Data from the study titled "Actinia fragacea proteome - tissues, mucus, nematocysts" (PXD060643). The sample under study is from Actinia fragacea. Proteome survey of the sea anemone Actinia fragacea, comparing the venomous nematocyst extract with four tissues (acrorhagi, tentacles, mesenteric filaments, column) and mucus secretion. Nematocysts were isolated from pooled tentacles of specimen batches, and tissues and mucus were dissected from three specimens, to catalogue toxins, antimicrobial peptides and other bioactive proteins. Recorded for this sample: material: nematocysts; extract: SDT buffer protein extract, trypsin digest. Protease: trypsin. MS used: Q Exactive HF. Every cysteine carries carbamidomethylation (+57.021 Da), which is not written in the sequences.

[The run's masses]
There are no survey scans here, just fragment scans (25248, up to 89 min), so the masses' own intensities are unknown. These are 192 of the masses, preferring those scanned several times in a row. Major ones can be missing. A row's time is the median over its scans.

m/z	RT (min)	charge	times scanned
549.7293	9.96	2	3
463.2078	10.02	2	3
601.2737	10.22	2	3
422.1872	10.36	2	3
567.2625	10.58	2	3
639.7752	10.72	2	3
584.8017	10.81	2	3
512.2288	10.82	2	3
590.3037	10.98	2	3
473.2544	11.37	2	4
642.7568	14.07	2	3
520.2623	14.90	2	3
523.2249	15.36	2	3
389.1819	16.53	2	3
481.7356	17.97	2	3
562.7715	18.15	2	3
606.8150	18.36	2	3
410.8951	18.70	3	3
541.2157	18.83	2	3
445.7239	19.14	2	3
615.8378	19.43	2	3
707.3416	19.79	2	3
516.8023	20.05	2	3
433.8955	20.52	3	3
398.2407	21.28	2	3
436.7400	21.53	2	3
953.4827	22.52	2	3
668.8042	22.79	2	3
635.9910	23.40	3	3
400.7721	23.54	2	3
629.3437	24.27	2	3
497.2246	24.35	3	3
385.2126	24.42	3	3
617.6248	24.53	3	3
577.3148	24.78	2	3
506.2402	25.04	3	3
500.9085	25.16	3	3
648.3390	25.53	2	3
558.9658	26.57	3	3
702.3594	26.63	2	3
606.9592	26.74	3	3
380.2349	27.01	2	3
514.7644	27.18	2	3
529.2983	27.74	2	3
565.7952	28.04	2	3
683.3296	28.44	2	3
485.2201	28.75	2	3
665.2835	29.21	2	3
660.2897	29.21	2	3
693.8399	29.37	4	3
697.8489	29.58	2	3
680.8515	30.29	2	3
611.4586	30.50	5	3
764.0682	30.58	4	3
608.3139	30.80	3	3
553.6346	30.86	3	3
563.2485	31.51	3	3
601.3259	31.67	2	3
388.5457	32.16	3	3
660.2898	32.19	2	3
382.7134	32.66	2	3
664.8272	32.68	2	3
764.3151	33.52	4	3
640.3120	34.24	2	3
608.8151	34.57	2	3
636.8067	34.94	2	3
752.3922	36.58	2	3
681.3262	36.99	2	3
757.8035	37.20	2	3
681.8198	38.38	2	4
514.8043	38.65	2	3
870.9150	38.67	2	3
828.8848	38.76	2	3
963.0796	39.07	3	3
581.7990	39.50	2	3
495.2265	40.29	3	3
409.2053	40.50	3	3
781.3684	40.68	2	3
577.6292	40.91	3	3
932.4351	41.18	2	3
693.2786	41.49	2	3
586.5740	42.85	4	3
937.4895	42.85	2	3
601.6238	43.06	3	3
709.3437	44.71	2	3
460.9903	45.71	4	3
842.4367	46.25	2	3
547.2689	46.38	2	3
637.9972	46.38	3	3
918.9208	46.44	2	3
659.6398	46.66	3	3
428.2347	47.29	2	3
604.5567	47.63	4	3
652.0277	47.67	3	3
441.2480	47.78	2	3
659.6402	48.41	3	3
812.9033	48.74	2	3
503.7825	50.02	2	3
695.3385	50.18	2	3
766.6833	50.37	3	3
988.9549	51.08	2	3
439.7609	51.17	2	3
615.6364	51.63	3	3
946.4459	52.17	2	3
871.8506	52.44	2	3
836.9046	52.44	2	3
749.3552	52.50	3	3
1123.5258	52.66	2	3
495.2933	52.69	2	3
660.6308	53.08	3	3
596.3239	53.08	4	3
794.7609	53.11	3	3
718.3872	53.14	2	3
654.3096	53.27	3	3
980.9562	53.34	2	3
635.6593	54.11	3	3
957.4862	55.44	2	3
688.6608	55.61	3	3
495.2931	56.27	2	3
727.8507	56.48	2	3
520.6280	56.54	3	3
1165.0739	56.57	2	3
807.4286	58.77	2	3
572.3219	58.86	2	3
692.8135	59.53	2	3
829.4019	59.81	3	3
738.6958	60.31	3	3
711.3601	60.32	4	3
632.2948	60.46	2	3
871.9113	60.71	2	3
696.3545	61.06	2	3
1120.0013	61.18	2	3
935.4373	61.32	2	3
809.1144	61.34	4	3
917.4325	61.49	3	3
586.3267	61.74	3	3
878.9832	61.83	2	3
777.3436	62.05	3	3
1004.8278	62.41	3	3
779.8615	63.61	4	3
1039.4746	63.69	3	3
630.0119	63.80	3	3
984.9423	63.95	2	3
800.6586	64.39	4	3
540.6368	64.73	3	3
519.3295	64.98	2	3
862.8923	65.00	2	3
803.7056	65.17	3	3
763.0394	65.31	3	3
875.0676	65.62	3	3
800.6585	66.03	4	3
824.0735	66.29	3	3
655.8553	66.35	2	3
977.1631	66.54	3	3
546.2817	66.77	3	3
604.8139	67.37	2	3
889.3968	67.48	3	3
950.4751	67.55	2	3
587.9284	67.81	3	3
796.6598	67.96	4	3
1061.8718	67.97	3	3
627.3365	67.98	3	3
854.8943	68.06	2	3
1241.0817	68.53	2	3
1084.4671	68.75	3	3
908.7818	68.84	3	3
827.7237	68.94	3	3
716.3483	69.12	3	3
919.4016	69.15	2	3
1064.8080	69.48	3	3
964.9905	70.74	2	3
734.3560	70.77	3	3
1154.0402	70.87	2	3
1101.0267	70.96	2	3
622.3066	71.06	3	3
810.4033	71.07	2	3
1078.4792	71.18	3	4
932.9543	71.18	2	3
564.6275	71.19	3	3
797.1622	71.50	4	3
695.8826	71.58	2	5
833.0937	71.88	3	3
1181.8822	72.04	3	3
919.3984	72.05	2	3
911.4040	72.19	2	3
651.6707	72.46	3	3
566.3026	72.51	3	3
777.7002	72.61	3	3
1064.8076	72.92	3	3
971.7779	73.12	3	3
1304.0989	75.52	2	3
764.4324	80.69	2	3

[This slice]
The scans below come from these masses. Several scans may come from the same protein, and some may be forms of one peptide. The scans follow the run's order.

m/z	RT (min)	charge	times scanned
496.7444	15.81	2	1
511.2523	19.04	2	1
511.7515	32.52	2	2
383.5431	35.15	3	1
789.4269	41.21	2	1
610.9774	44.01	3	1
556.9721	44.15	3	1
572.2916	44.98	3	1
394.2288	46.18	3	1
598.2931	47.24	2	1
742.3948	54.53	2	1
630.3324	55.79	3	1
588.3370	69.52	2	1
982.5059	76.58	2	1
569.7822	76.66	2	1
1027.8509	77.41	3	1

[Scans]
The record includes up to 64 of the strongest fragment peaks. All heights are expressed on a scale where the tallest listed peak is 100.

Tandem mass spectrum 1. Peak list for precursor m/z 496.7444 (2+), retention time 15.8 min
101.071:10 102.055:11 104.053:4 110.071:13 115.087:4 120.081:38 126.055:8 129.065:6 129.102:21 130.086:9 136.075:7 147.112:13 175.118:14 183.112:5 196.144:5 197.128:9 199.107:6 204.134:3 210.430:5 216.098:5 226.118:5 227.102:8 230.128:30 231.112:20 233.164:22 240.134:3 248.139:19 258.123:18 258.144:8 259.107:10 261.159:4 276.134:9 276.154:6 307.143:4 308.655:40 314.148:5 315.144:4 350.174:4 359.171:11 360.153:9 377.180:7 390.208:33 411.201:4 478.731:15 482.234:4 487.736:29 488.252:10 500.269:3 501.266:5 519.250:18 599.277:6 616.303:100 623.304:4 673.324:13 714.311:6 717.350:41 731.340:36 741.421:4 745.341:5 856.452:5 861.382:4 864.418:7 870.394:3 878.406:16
First choice: QFTPEGGTR
How sure: almost certain
Source protein: Mitochondrial carnitine/acylcarnitine carrier protein-like (LOC116287794, A0A6P8H1T1, Actinia tenebrosa)
Peak labels:
175.118,y1 +R
390.208,y4 +GGT
519.250,y5 +E
616.303,y6 +P
308.655,y6++
717.350,y7 +T
864.418,y8 +F
276.134,b2 +QF
377.180,b3 +T
599.277,y6-NH3
350.174,y7-H2O++
258.123,b2-H2O
259.107,b2-NH3
359.171,b3-H2O
360.153,b3-NH3
101.071,a1
248.139,a2
487.736,parent-H2O++
199.107,int TP
216.098,int GGT
227.102,int PE
102.055,imm. E
120.081,imm. F

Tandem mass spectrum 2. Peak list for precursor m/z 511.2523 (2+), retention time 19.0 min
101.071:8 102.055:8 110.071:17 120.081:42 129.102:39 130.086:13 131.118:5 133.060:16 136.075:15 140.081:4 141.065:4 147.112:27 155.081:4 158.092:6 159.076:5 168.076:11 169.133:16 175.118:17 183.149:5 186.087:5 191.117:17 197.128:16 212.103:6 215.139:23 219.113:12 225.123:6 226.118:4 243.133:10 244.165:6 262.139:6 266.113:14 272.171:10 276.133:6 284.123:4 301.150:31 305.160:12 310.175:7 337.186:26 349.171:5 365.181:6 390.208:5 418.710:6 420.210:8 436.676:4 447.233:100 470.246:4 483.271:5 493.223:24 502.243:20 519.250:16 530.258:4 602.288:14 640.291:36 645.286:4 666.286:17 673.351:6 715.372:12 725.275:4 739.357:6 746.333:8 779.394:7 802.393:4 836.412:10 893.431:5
First choice: QGPVFGSSDK
How sure: almost certain
Source protein: Protein ERGIC-53-like (LOC116302416, A0A6P8ILB3, Actinia tenebrosa)
Peak labels:
147.112,y1 +K
262.139,y2 +D
349.171,y3 +S
493.223,y5 +GS
640.291,y6 +F
739.357,y7 +V
836.412,y8 +P
418.710,y8++
893.431,y9 +G
186.087,b2 +QG
129.102,y1-H2O
130.086,y1-NH3
168.076,b2-H2O
266.113,b3-NH3
365.181,b4-NH3
101.071,a1
158.092,a2
502.243,parent-H2O++
120.081,imm. F

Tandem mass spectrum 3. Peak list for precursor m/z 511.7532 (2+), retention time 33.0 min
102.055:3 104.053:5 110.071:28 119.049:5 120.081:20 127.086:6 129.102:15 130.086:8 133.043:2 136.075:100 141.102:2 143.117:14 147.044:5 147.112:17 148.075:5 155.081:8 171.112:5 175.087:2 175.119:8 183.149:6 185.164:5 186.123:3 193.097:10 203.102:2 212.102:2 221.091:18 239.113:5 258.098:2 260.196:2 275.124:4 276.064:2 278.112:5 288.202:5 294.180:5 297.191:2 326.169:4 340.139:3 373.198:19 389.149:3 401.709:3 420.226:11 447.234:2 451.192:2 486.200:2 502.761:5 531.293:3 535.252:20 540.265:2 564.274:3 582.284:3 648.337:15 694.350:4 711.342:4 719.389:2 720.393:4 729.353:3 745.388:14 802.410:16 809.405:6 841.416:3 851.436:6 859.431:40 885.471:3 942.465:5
First choice: YGGPIDCIK
How sure: almost certain
Source protein: Mitochondrial carnitine/acylcarnitine carrier protein-like (LOC116287794, A0A6P8H1T1, Actinia tenebrosa)
Peak labels:
147.112,y1 +K
260.196,y2 +I
420.226,y3 +C
535.252,y4 +D
648.337,y5 +I
745.388,y6 +P
373.198,y6++
802.410,y7 +G
401.709,y7++
859.431,y8 +G
221.091,b2 +YG
278.112,b3 +G
129.102,y1-H2O
130.086,y1-NH3
841.416,y8-H2O
193.097,a2
127.086,int GP-CO
155.081,int GP
212.102,int GGP
276.064,int DC
326.169,int PID
389.149,int IDC
486.200,int PIDC
133.043,imm. C(cam)
136.075,imm. Y

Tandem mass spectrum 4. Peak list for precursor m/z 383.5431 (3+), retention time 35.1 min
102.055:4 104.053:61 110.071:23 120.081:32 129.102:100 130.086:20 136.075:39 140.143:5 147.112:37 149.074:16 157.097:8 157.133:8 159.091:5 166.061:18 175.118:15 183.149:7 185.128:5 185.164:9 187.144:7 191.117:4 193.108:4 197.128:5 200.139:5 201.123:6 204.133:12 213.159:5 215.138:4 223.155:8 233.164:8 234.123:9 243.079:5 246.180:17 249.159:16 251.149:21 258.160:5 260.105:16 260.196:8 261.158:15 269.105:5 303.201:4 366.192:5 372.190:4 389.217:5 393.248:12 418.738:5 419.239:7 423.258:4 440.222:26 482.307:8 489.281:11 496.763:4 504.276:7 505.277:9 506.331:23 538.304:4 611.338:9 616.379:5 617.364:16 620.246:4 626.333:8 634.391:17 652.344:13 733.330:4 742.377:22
First choice: GVIHMSTYLK
How sure: almost certain
Source protein: Large ribosomal subunit protein eL21 (LOC116291519, A0A6P8HPG1, Actinia tenebrosa)
Peak labels:
147.112,y1 +K
260.196,y2 +L
423.258,y3 +Y
611.338,y5 +ST
742.377,y6 +M
440.222,y7++ +H
496.763,y8++ +I
157.097,b2 +GV
130.086,y1-NH3
129.102,a2
185.164,int VI-CO
213.159,int VI
223.155,int IH-CO
251.149,int IH
269.105,int HM
104.053,imm. M
110.071,imm. H
136.075,imm. Y

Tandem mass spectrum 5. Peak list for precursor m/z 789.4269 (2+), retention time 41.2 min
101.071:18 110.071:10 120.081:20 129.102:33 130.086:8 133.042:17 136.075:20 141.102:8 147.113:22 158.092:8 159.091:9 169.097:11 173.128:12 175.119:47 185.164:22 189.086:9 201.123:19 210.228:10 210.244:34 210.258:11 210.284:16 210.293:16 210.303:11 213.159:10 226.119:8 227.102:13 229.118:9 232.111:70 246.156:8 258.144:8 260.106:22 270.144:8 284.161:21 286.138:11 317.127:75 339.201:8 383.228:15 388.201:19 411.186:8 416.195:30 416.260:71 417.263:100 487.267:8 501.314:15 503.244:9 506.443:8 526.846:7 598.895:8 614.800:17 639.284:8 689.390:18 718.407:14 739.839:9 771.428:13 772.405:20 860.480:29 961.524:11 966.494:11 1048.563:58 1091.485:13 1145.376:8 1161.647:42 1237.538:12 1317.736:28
First choice: CVGVLSTAATQQTLK isolated at M+1
How sure: almost certain
Source protein: TATA-binding protein-associated factor 172-like (LOC116292722, A0A6P8HTD2, Actinia tenebrosa)
Peak labels:
147.113,y1 +K
718.407,y6
860.480,y8 +AA
961.524,y9 +T
1048.563,y10 +S
1161.647,y11 +L
1317.736,y13 +GV
260.106,b2 +CV
317.127,b3 +G
416.195,b4 +V
129.102,y1-H2O
130.086,y1-NH3
771.428,y7-H2O
133.042,a1
232.111,a2
388.201,a4
101.071,imm. Q

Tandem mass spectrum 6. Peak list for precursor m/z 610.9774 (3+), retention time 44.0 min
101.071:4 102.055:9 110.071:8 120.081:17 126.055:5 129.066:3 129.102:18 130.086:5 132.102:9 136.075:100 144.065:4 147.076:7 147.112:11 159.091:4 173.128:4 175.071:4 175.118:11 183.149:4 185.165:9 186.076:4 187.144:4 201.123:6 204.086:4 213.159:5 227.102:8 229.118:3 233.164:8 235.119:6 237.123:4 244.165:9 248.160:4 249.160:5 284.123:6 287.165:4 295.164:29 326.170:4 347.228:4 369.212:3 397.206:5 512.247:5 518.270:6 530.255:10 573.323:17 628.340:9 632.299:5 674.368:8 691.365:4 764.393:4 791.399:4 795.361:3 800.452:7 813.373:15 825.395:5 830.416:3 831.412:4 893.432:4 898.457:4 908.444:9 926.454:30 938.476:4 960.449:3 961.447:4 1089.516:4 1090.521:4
First choice: SSEPHLLETYTPEVTK
How sure: almost certain
Source protein: Exportin-7-like (LOC116304567, A0A6P8ITB2, Actinia tenebrosa)
Peak labels:
147.112,y1 +K
248.160,y2 +T
347.228,y3 +V
573.323,y5 +PE
287.165,y5++
674.368,y6 +T
938.476,y8 +TY
175.071,b2 +SS
764.393,b7
893.432,b8 +E
129.102,y1-H2O
130.086,y1-NH3
147.076,a2
326.170,int PEV
102.055,imm. E
110.071,imm. H
136.075,imm. Y

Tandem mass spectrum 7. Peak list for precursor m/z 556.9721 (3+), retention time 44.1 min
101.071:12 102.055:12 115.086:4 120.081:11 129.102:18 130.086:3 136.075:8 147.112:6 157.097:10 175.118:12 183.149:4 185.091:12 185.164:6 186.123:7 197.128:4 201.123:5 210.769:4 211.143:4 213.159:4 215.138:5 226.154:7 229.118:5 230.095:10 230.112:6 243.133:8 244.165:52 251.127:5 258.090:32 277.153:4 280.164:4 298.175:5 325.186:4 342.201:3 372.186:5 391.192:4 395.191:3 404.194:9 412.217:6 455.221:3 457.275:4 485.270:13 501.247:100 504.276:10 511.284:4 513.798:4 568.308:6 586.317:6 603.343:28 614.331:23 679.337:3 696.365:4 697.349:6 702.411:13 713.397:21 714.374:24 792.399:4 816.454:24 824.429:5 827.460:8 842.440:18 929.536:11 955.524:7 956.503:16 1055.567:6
First choice: GKGEITQLEVIPCPK
How sure: almost certain
Source protein: NPC intracellular cholesterol transporter 2-like (LOC116295019, A0A6P8HQC9, Actinia tenebrosa)
Peak labels:
147.112,y1 +K
244.165,y2 +P
404.194,y3 +C
501.247,y4 +P
251.127,y4++
614.331,y5 +I
713.397,y6 +V
842.440,y7 +E
955.524,y8 +L
186.123,b2 +GK
372.186,b4 +GE
485.270,b5 +I
586.317,b6 +T
714.374,b7 +Q
827.460,b8 +L
956.503,b9 +E
1055.567,b10 +V
129.102,y1-H2O
130.086,y1-NH3
226.154,y2-H2O
824.429,y7-H2O
568.308,b6-H2O
696.365,b7-H2O
697.349,b7-NH3
457.275,a5
183.149,int IP-CO
185.164,int VI-CO
197.128,int IT-H2O
201.123,int EV-CO
211.143,int IP
213.159,int VI
215.138,int IT
229.118,int EV
230.095,int PC-CO
230.112,int TQ
243.133,int EI
258.090,int PC
342.201,int LEV
101.071,imm. Q
102.055,imm. E

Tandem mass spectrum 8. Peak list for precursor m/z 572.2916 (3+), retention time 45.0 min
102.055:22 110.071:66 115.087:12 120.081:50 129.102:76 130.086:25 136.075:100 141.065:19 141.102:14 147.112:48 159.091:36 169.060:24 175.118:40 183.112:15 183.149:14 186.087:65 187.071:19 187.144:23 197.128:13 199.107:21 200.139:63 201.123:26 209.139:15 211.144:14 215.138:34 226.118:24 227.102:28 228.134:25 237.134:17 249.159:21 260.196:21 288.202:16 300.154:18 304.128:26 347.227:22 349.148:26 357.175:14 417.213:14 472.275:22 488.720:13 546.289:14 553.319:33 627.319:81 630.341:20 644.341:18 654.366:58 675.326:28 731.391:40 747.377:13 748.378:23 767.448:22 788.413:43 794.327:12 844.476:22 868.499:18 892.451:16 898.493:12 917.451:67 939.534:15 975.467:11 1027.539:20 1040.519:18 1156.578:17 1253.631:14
First choice: ANYLPEESDHVISIK
How sure: almost certain
Source protein: Ubiquitin carboxyl-terminal hydrolase (LOC116292686, A0A6P8HTE0, Actinia tenebrosa)
Peak labels:
147.112,y1 +K
260.196,y2 +I
347.227,y3 +S
898.493,y8
1027.539,y9 +E
1156.578,y10 +E
1253.631,y11 +P
627.319,y11++
186.087,b2 +AN
349.148,b3 +Y
129.102,y1-H2O
130.086,y1-NH3
169.060,b2-NH3
102.055,imm. E
110.071,imm. H
136.075,imm. Y
Likely also present: NPHVITIATLTGHAIR/3 at m/z 572.00, with y1 175.118, y2 288.202, y5 553.319, y6 654.366, y7 767.448, y8 868.499, y9 939.534

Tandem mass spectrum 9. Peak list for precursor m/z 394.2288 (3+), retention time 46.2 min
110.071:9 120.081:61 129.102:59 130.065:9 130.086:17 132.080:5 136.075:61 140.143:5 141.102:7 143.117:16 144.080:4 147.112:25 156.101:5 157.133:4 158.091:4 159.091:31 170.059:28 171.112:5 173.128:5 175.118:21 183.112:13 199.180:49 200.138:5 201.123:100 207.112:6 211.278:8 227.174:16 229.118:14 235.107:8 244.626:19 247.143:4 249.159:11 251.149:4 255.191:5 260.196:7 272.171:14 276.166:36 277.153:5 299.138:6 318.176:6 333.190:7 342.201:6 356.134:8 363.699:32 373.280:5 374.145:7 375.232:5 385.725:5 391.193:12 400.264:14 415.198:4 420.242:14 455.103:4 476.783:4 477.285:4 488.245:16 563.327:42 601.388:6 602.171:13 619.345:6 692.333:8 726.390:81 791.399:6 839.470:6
First choice: DLLIYYKPR
How sure: almost certain
Source protein: Ubiquitin carboxyl-terminal hydrolase (LOC116292686, A0A6P8HTE0, Actinia tenebrosa)
Peak labels:
175.118,y1 +R
272.171,y2 +P
400.264,y3 +K
563.327,y4 +Y
726.390,y5 +Y
363.699,y5++
839.470,y6 +I
420.242,y6++
476.783,y7++ +L
229.118,b2 +DL
342.201,b3 +L
158.091,y1-NH3
201.123,a2
136.075,imm. Y
477.285,y7++ M+1

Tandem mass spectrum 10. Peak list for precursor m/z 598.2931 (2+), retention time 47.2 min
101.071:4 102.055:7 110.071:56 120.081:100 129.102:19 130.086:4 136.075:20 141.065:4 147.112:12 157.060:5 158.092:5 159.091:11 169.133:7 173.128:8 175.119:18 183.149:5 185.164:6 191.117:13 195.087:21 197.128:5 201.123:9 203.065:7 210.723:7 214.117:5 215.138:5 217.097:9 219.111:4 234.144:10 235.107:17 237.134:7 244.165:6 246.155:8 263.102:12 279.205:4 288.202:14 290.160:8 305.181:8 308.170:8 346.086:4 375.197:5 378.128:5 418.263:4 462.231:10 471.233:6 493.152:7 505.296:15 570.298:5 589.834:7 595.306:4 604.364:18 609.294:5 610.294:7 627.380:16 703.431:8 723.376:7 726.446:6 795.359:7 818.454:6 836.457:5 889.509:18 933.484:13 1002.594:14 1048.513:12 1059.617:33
First choice: FDDDVVSLASK
How sure: almost certain
Source protein: Ubiquitin carboxyl-terminal hydrolase (LOC116292686, A0A6P8HTE0, Actinia tenebrosa)
Peak labels:
147.112,y1 +K
234.144,y2 +S
305.181,y3 +A
418.263,y4 +L
505.296,y5 +S
604.364,y6 +V
703.431,y7 +V
818.454,y8 +D
933.484,y9 +D
1048.513,y10 +D
263.102,b2 +FD
378.128,b3 +D
493.152,b4 +D
129.102,y1-H2O
130.086,y1-NH3
235.107,a2
346.086,int DDD
120.081,imm. F

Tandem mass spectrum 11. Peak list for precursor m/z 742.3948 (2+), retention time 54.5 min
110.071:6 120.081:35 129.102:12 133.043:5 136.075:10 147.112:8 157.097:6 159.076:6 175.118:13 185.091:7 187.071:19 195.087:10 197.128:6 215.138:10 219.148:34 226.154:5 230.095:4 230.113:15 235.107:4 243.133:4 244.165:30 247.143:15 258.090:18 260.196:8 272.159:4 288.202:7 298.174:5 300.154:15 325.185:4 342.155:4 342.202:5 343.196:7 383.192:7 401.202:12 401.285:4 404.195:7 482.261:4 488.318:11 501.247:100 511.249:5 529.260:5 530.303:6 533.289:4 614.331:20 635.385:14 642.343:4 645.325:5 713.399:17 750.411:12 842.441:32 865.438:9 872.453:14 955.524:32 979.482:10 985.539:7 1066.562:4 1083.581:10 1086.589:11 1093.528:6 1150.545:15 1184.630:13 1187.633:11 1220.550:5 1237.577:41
Relative to scan 7, the neutral mass is about 185.12 Da lighter. Recurring here: that scan's y1, y2, y3, y4, y5, y6, y7 and y8. Shifted by that mass: that scan's b4 to 187.071 (b2 here), b5 to 300.154 (b3 here), b6 to 401.202 (b4 here), b7 to 529.260 (b5 here), b8 to 642.343 (b6 here).
First choice: GEITQLEVIPCPK
How sure: almost certain
Source protein: NPC intracellular cholesterol transporter 2-like (LOC116295019, A0A6P8HQC9, Actinia tenebrosa)
Peak labels:
147.112,y1 +K
244.165,y2 +P
404.195,y3 +C
501.247,y4 +P
614.331,y5 +I
713.399,y6 +V
842.441,y7 +E
955.524,y8 +L
1083.581,y9 +Q
1184.630,y10 +T
187.071,b2 +GE
300.154,b3 +I
401.202,b4 +T
529.260,b5 +Q
642.343,b6 +L
129.102,y1-H2O
226.154,y2-H2O
1066.562,y9-NH3
533.289,y9-H2O++
383.192,b4-H2O
511.249,b5-H2O
159.076,a2
272.159,a3
197.128,int IT-H2O
215.138,int IT
230.095,int PC-CO
230.113,int TQ
243.133,int EI
258.090,int PC
325.185,int ITQ-H2O
342.202,int LEV
343.196,int ITQ
133.043,imm. C(cam)

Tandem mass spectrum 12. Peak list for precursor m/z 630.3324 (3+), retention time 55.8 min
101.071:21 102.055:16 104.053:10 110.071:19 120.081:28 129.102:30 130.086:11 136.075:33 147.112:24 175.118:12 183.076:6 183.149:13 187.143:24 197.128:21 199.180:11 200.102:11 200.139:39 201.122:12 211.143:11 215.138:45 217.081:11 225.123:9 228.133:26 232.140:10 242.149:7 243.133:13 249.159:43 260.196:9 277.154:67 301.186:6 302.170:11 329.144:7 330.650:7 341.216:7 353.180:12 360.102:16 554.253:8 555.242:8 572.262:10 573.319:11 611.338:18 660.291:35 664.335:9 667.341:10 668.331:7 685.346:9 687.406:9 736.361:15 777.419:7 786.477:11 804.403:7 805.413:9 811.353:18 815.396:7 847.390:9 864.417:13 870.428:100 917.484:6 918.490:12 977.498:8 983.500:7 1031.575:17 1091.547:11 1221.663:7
First choice: QEVNTIINLQQQMTTK
How sure: highly likely
Source protein: Protein ERGIC-53-like (LOC116302416, A0A6P8ILB3, Actinia tenebrosa)
Peak labels:
147.112,y1 +K
736.361,y6
864.417,y7 +Q
977.498,y8 +L
1091.547,y9 +N
572.262,b5
685.346,b6 +I
129.102,y1-H2O
130.086,y1-NH3
847.390,y7-NH3
554.253,b5-H2O
555.242,b5-NH3
667.341,b6-H2O
101.071,a1
102.055,imm. E
104.053,imm. M
Likely also present: AQELVKPPIHLFGIDGR/3 at m/z 630.69, with y1 175.118, b2 200.102, y2 232.140, b3 329.144, y6 664.335, y7 777.419, y11 1221.663

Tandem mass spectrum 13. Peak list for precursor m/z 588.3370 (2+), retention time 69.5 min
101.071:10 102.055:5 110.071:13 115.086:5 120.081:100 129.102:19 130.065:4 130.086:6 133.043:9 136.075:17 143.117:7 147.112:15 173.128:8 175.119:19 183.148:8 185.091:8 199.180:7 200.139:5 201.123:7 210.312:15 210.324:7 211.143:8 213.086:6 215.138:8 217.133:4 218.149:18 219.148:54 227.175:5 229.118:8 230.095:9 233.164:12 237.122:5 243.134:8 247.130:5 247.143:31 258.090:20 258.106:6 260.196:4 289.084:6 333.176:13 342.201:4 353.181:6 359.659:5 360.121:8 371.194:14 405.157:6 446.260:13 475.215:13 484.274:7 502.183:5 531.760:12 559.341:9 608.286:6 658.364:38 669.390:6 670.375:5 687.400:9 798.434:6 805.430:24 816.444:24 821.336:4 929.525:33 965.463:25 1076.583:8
First choice: VFLEQLLDAK
How sure: almost certain
Source protein: TATA-binding protein-associated factor 172-like (LOC116292722, A0A6P8HTD2, Actinia tenebrosa)
Peak labels:
147.112,y1 +K
218.149,y2 +A
333.176,y3 +D
446.260,y4 +L
559.341,y5 +L
687.400,y6 +Q
816.444,y7 +E
929.525,y8 +L
247.143,b2 +VF
129.102,y1-H2O
130.086,y1-NH3
200.139,y2-H2O
201.123,y2-NH3
669.390,y6-H2O
670.375,y6-NH3
798.434,y7-H2O
219.148,a2
199.180,int LL-CO
215.138,int LE-CO
227.175,int LL
229.118,int LD
243.134,int LE
258.106,int EQ
342.201,int LLD
353.181,int LEQ-H2O
371.194,int LEQ
484.274,int LEQL
101.071,imm. Q
102.055,imm. E
120.081,imm. F

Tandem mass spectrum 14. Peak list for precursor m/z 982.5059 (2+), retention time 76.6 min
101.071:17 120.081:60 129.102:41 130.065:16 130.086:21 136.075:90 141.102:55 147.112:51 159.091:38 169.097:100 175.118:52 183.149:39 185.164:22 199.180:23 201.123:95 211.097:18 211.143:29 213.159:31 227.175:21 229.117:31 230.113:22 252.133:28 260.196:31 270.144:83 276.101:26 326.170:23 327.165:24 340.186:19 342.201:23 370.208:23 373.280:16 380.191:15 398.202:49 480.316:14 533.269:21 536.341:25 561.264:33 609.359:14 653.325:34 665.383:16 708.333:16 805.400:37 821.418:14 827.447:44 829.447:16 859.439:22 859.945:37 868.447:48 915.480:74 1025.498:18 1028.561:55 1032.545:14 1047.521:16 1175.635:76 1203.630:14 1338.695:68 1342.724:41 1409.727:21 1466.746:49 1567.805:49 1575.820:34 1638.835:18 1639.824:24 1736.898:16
First choice: DIPATGAYFLSYEYLLK
How sure: almost certain
Source protein: Mitochondrial carnitine/acylcarnitine carrier protein-like (LOC116287794, A0A6P8H1T1, Actinia tenebrosa)
Peak labels:
147.112,y1 +K
260.196,y2 +L
373.280,y3 +L
536.341,y4 +Y
665.383,y5 +E
915.480,y7 +SY
1028.561,y8 +L
1175.635,y9 +F
1338.695,y10 +Y
1409.727,y11 +A
1466.746,y12 +G
1567.805,y13 +T
1638.835,y14 +A
868.447,y15++ +P
229.117,b2 +DI
326.170,b3 +P
129.102,y1-H2O
130.086,y1-NH3
859.439,y15-H2O++
201.123,a2
141.102,int PA-CO
169.097,int PA
183.149,int IP-CO
199.180,int LL-CO
211.143,int IP
227.175,int LL
230.113,int ATG
252.133,int PAT-H2O
270.144,int PAT
327.165,int PATG
398.202,int PATGA
561.264,int PATGAY
120.081,imm. F
136.075,imm. Y
859.945,y15-H2O++ M+1
1639.824,y14 M+1
Likely also present: VLEIGPTGTNFLQPIYFEVPHFASLR/3 at m/z 982.52, with y1 175.118, b2 213.159, b3 342.201, b6 609.359, y7 827.447, y13 1575.820

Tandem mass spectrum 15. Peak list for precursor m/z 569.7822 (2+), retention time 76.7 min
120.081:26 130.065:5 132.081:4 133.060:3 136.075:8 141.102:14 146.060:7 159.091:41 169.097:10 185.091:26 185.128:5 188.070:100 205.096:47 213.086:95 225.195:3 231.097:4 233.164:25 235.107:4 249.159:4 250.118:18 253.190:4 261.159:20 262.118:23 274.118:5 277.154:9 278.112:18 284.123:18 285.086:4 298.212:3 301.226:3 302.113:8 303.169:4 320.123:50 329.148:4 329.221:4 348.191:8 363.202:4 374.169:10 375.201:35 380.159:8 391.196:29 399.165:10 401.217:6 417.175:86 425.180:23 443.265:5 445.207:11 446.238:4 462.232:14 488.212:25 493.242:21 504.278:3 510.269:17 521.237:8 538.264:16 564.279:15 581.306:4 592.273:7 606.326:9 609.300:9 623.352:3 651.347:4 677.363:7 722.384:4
First choice: LFNYLAPDW
How sure: almost certain
Source protein: Mitochondrial carnitine/acylcarnitine carrier protein-like (LOC116287794, A0A6P8H1T1, Actinia tenebrosa)
Peak labels:
205.096,y1 +W
320.123,y2 +D
417.175,y3 +P
488.212,y4 +A
261.159,b2 +LF
375.201,b3 +N
538.264,b4 +Y
651.347,b5 +L
722.384,b6 +A
302.113,y2-H2O
399.165,y3-H2O
521.237,b4-NH3
233.164,a2
510.269,a4
623.352,a5
141.102,int AP-CO
169.097,int AP
185.091,int PD-CO
185.128,int LA
213.086,int PD
249.159,int YL-CO
250.118,int NY-CO
262.118,int FN
277.154,int YL
278.112,int NY
284.123,int APD
348.191,int YLA
391.196,int NYL
425.180,int FNY
462.232,int NYLA
120.081,imm. F
136.075,imm. Y
159.091,imm. W

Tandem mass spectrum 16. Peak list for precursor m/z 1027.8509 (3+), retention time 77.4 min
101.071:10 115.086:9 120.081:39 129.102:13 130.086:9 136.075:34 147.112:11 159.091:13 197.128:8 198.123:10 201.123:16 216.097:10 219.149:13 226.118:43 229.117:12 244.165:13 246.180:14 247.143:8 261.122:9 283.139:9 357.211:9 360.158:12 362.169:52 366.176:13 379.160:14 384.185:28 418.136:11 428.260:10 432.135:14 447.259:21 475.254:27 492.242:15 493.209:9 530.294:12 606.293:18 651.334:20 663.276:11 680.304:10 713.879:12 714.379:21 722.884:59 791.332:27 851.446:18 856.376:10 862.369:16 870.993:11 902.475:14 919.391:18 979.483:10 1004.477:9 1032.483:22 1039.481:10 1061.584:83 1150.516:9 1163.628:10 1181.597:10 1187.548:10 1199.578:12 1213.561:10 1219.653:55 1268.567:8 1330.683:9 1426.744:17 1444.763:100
First choice: FVDLMPYLCEQAGLPQGTPLSIFEEVK
How sure: almost certain
Source protein: Ubiquitin carboxyl-terminal hydrolase (LOC116292686, A0A6P8HTE0, Actinia tenebrosa)
Peak labels:
147.112,y1 +K
246.180,y2 +V
651.334,y5 +FEE
851.446,y7 +SI
1061.584,y9 +PL
1219.653,y11 +GT
1444.763,y13 +PQ
722.884,y13++
247.143,b2 +FV
362.169,b3 +D
475.254,b4 +L
606.293,b5 +M
979.483,b8 +PYL
1268.567,b10 +CE
129.102,y1-H2O
130.086,y1-NH3
357.211,y3-H2O
1330.683,y12-NH3
1426.744,y13-H2O
713.879,y13-H2O++
219.149,a2
447.259,a4
198.123,int PQ-CO
201.123,int LS
226.118,int PQ
229.117,int DL
261.122,int PY
283.139,int PQG
360.158,int DLM
384.185,int PQGT
418.136,int CEQ
663.276,int PYLCE
791.332,int PYLCEQ
101.071,imm. Q
120.081,imm. F
136.075,imm. Y

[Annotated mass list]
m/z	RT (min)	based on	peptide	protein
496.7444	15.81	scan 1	QFTPEGGTR	Mitochondrial carnitine/acylcarnitine carrier protein-like (A0A6P8H1T1)
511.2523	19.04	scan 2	QGPVFGSSDK	Protein ERGIC-53-like (A0A6P8ILB3)
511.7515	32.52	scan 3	YGGPIDCIK	Mitochondrial carnitine/acylcarnitine carrier protein-like (A0A6P8H1T1)
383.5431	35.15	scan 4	GVIHMSTYLK	Large ribosomal subunit protein eL21 (A0A6P8HPG1)
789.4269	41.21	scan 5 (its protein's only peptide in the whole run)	CVGVLSTAATQQTLK isolated at M+1	TATA-binding protein-associated factor 172-like (A0A6P8HTD2) (rests on one peptide)
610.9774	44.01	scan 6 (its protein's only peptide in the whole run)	SSEPHLLETYTPEVTK	Exportin-7-like (A0A6P8ITB2) (rests on one peptide)
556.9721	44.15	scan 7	GKGEITQLEVIPCPK	NPC intracellular cholesterol transporter 2-like (A0A6P8HQC9)
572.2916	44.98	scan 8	ANYLPEESDHVISIK	Ubiquitin carboxyl-terminal hydrolase (A0A6P8HTE0)
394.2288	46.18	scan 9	DLLIYYKPR	Ubiquitin carboxyl-terminal hydrolase (A0A6P8HTE0)
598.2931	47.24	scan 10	FDDDVVSLASK	Ubiquitin carboxyl-terminal hydrolase (A0A6P8HTE0)
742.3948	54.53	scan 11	GEITQLEVIPCPK	NPC intracellular cholesterol transporter 2-like (A0A6P8HQC9)
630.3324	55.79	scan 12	QEVNTIINLQQQMTTK	Protein ERGIC-53-like (A0A6P8ILB3)
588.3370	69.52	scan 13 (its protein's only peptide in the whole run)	VFLEQLLDAK	TATA-binding protein-associated factor 172-like (A0A6P8HTD2) (rests on one peptide)
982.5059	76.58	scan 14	DIPATGAYFLSYEYLLK	Mitochondrial carnitine/acylcarnitine carrier protein-like (A0A6P8H1T1)
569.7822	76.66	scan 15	LFNYLAPDW	Mitochondrial carnitine/acylcarnitine carrier protein-like (A0A6P8H1T1)
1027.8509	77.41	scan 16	FVDLMPYLCEQAGLPQGTPLSIFEEVK	Ubiquitin carboxyl-terminal hydrolase (A0A6P8HTE0)

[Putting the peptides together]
- Scans 1, 3, 14 and 15: 4 peptides of Mitochondrial carnitine/acylcarnitine carrier protein-like (LOC116287794, A0A6P8H1T1, Actinia tenebrosa). These scans cover residues 164-172, 194-219 and 308-316 of its 316 residues.
- Scans 2 and 12: 2 peptides of Protein ERGIC-53-like (LOC116302416, A0A6P8ILB3, Actinia tenebrosa). These scans cover residues 120-129 and 370-385 of its 490 residues.
- Scans 5 and 13: 2 peptides of TATA-binding protein-associated factor 172-like (LOC116292722, A0A6P8HTD2, Actinia tenebrosa). These scans cover residues 1150-1164 and 1263-1272 of its 1873 residues.
- Scans 7 and 11: 2 peptides of NPC intracellular cholesterol transporter 2-like (LOC116295019, A0A6P8HQC9, Actinia tenebrosa). These scans cover residues 32-46 of its 152 residues.
- Scans 8, 9, 10 and 16: 4 peptides of Ubiquitin carboxyl-terminal hydrolase (LOC116292686, A0A6P8HTE0, Actinia tenebrosa). These scans cover residues 306-316, 536-562, 682-690 and 867-881 of its 924 residues.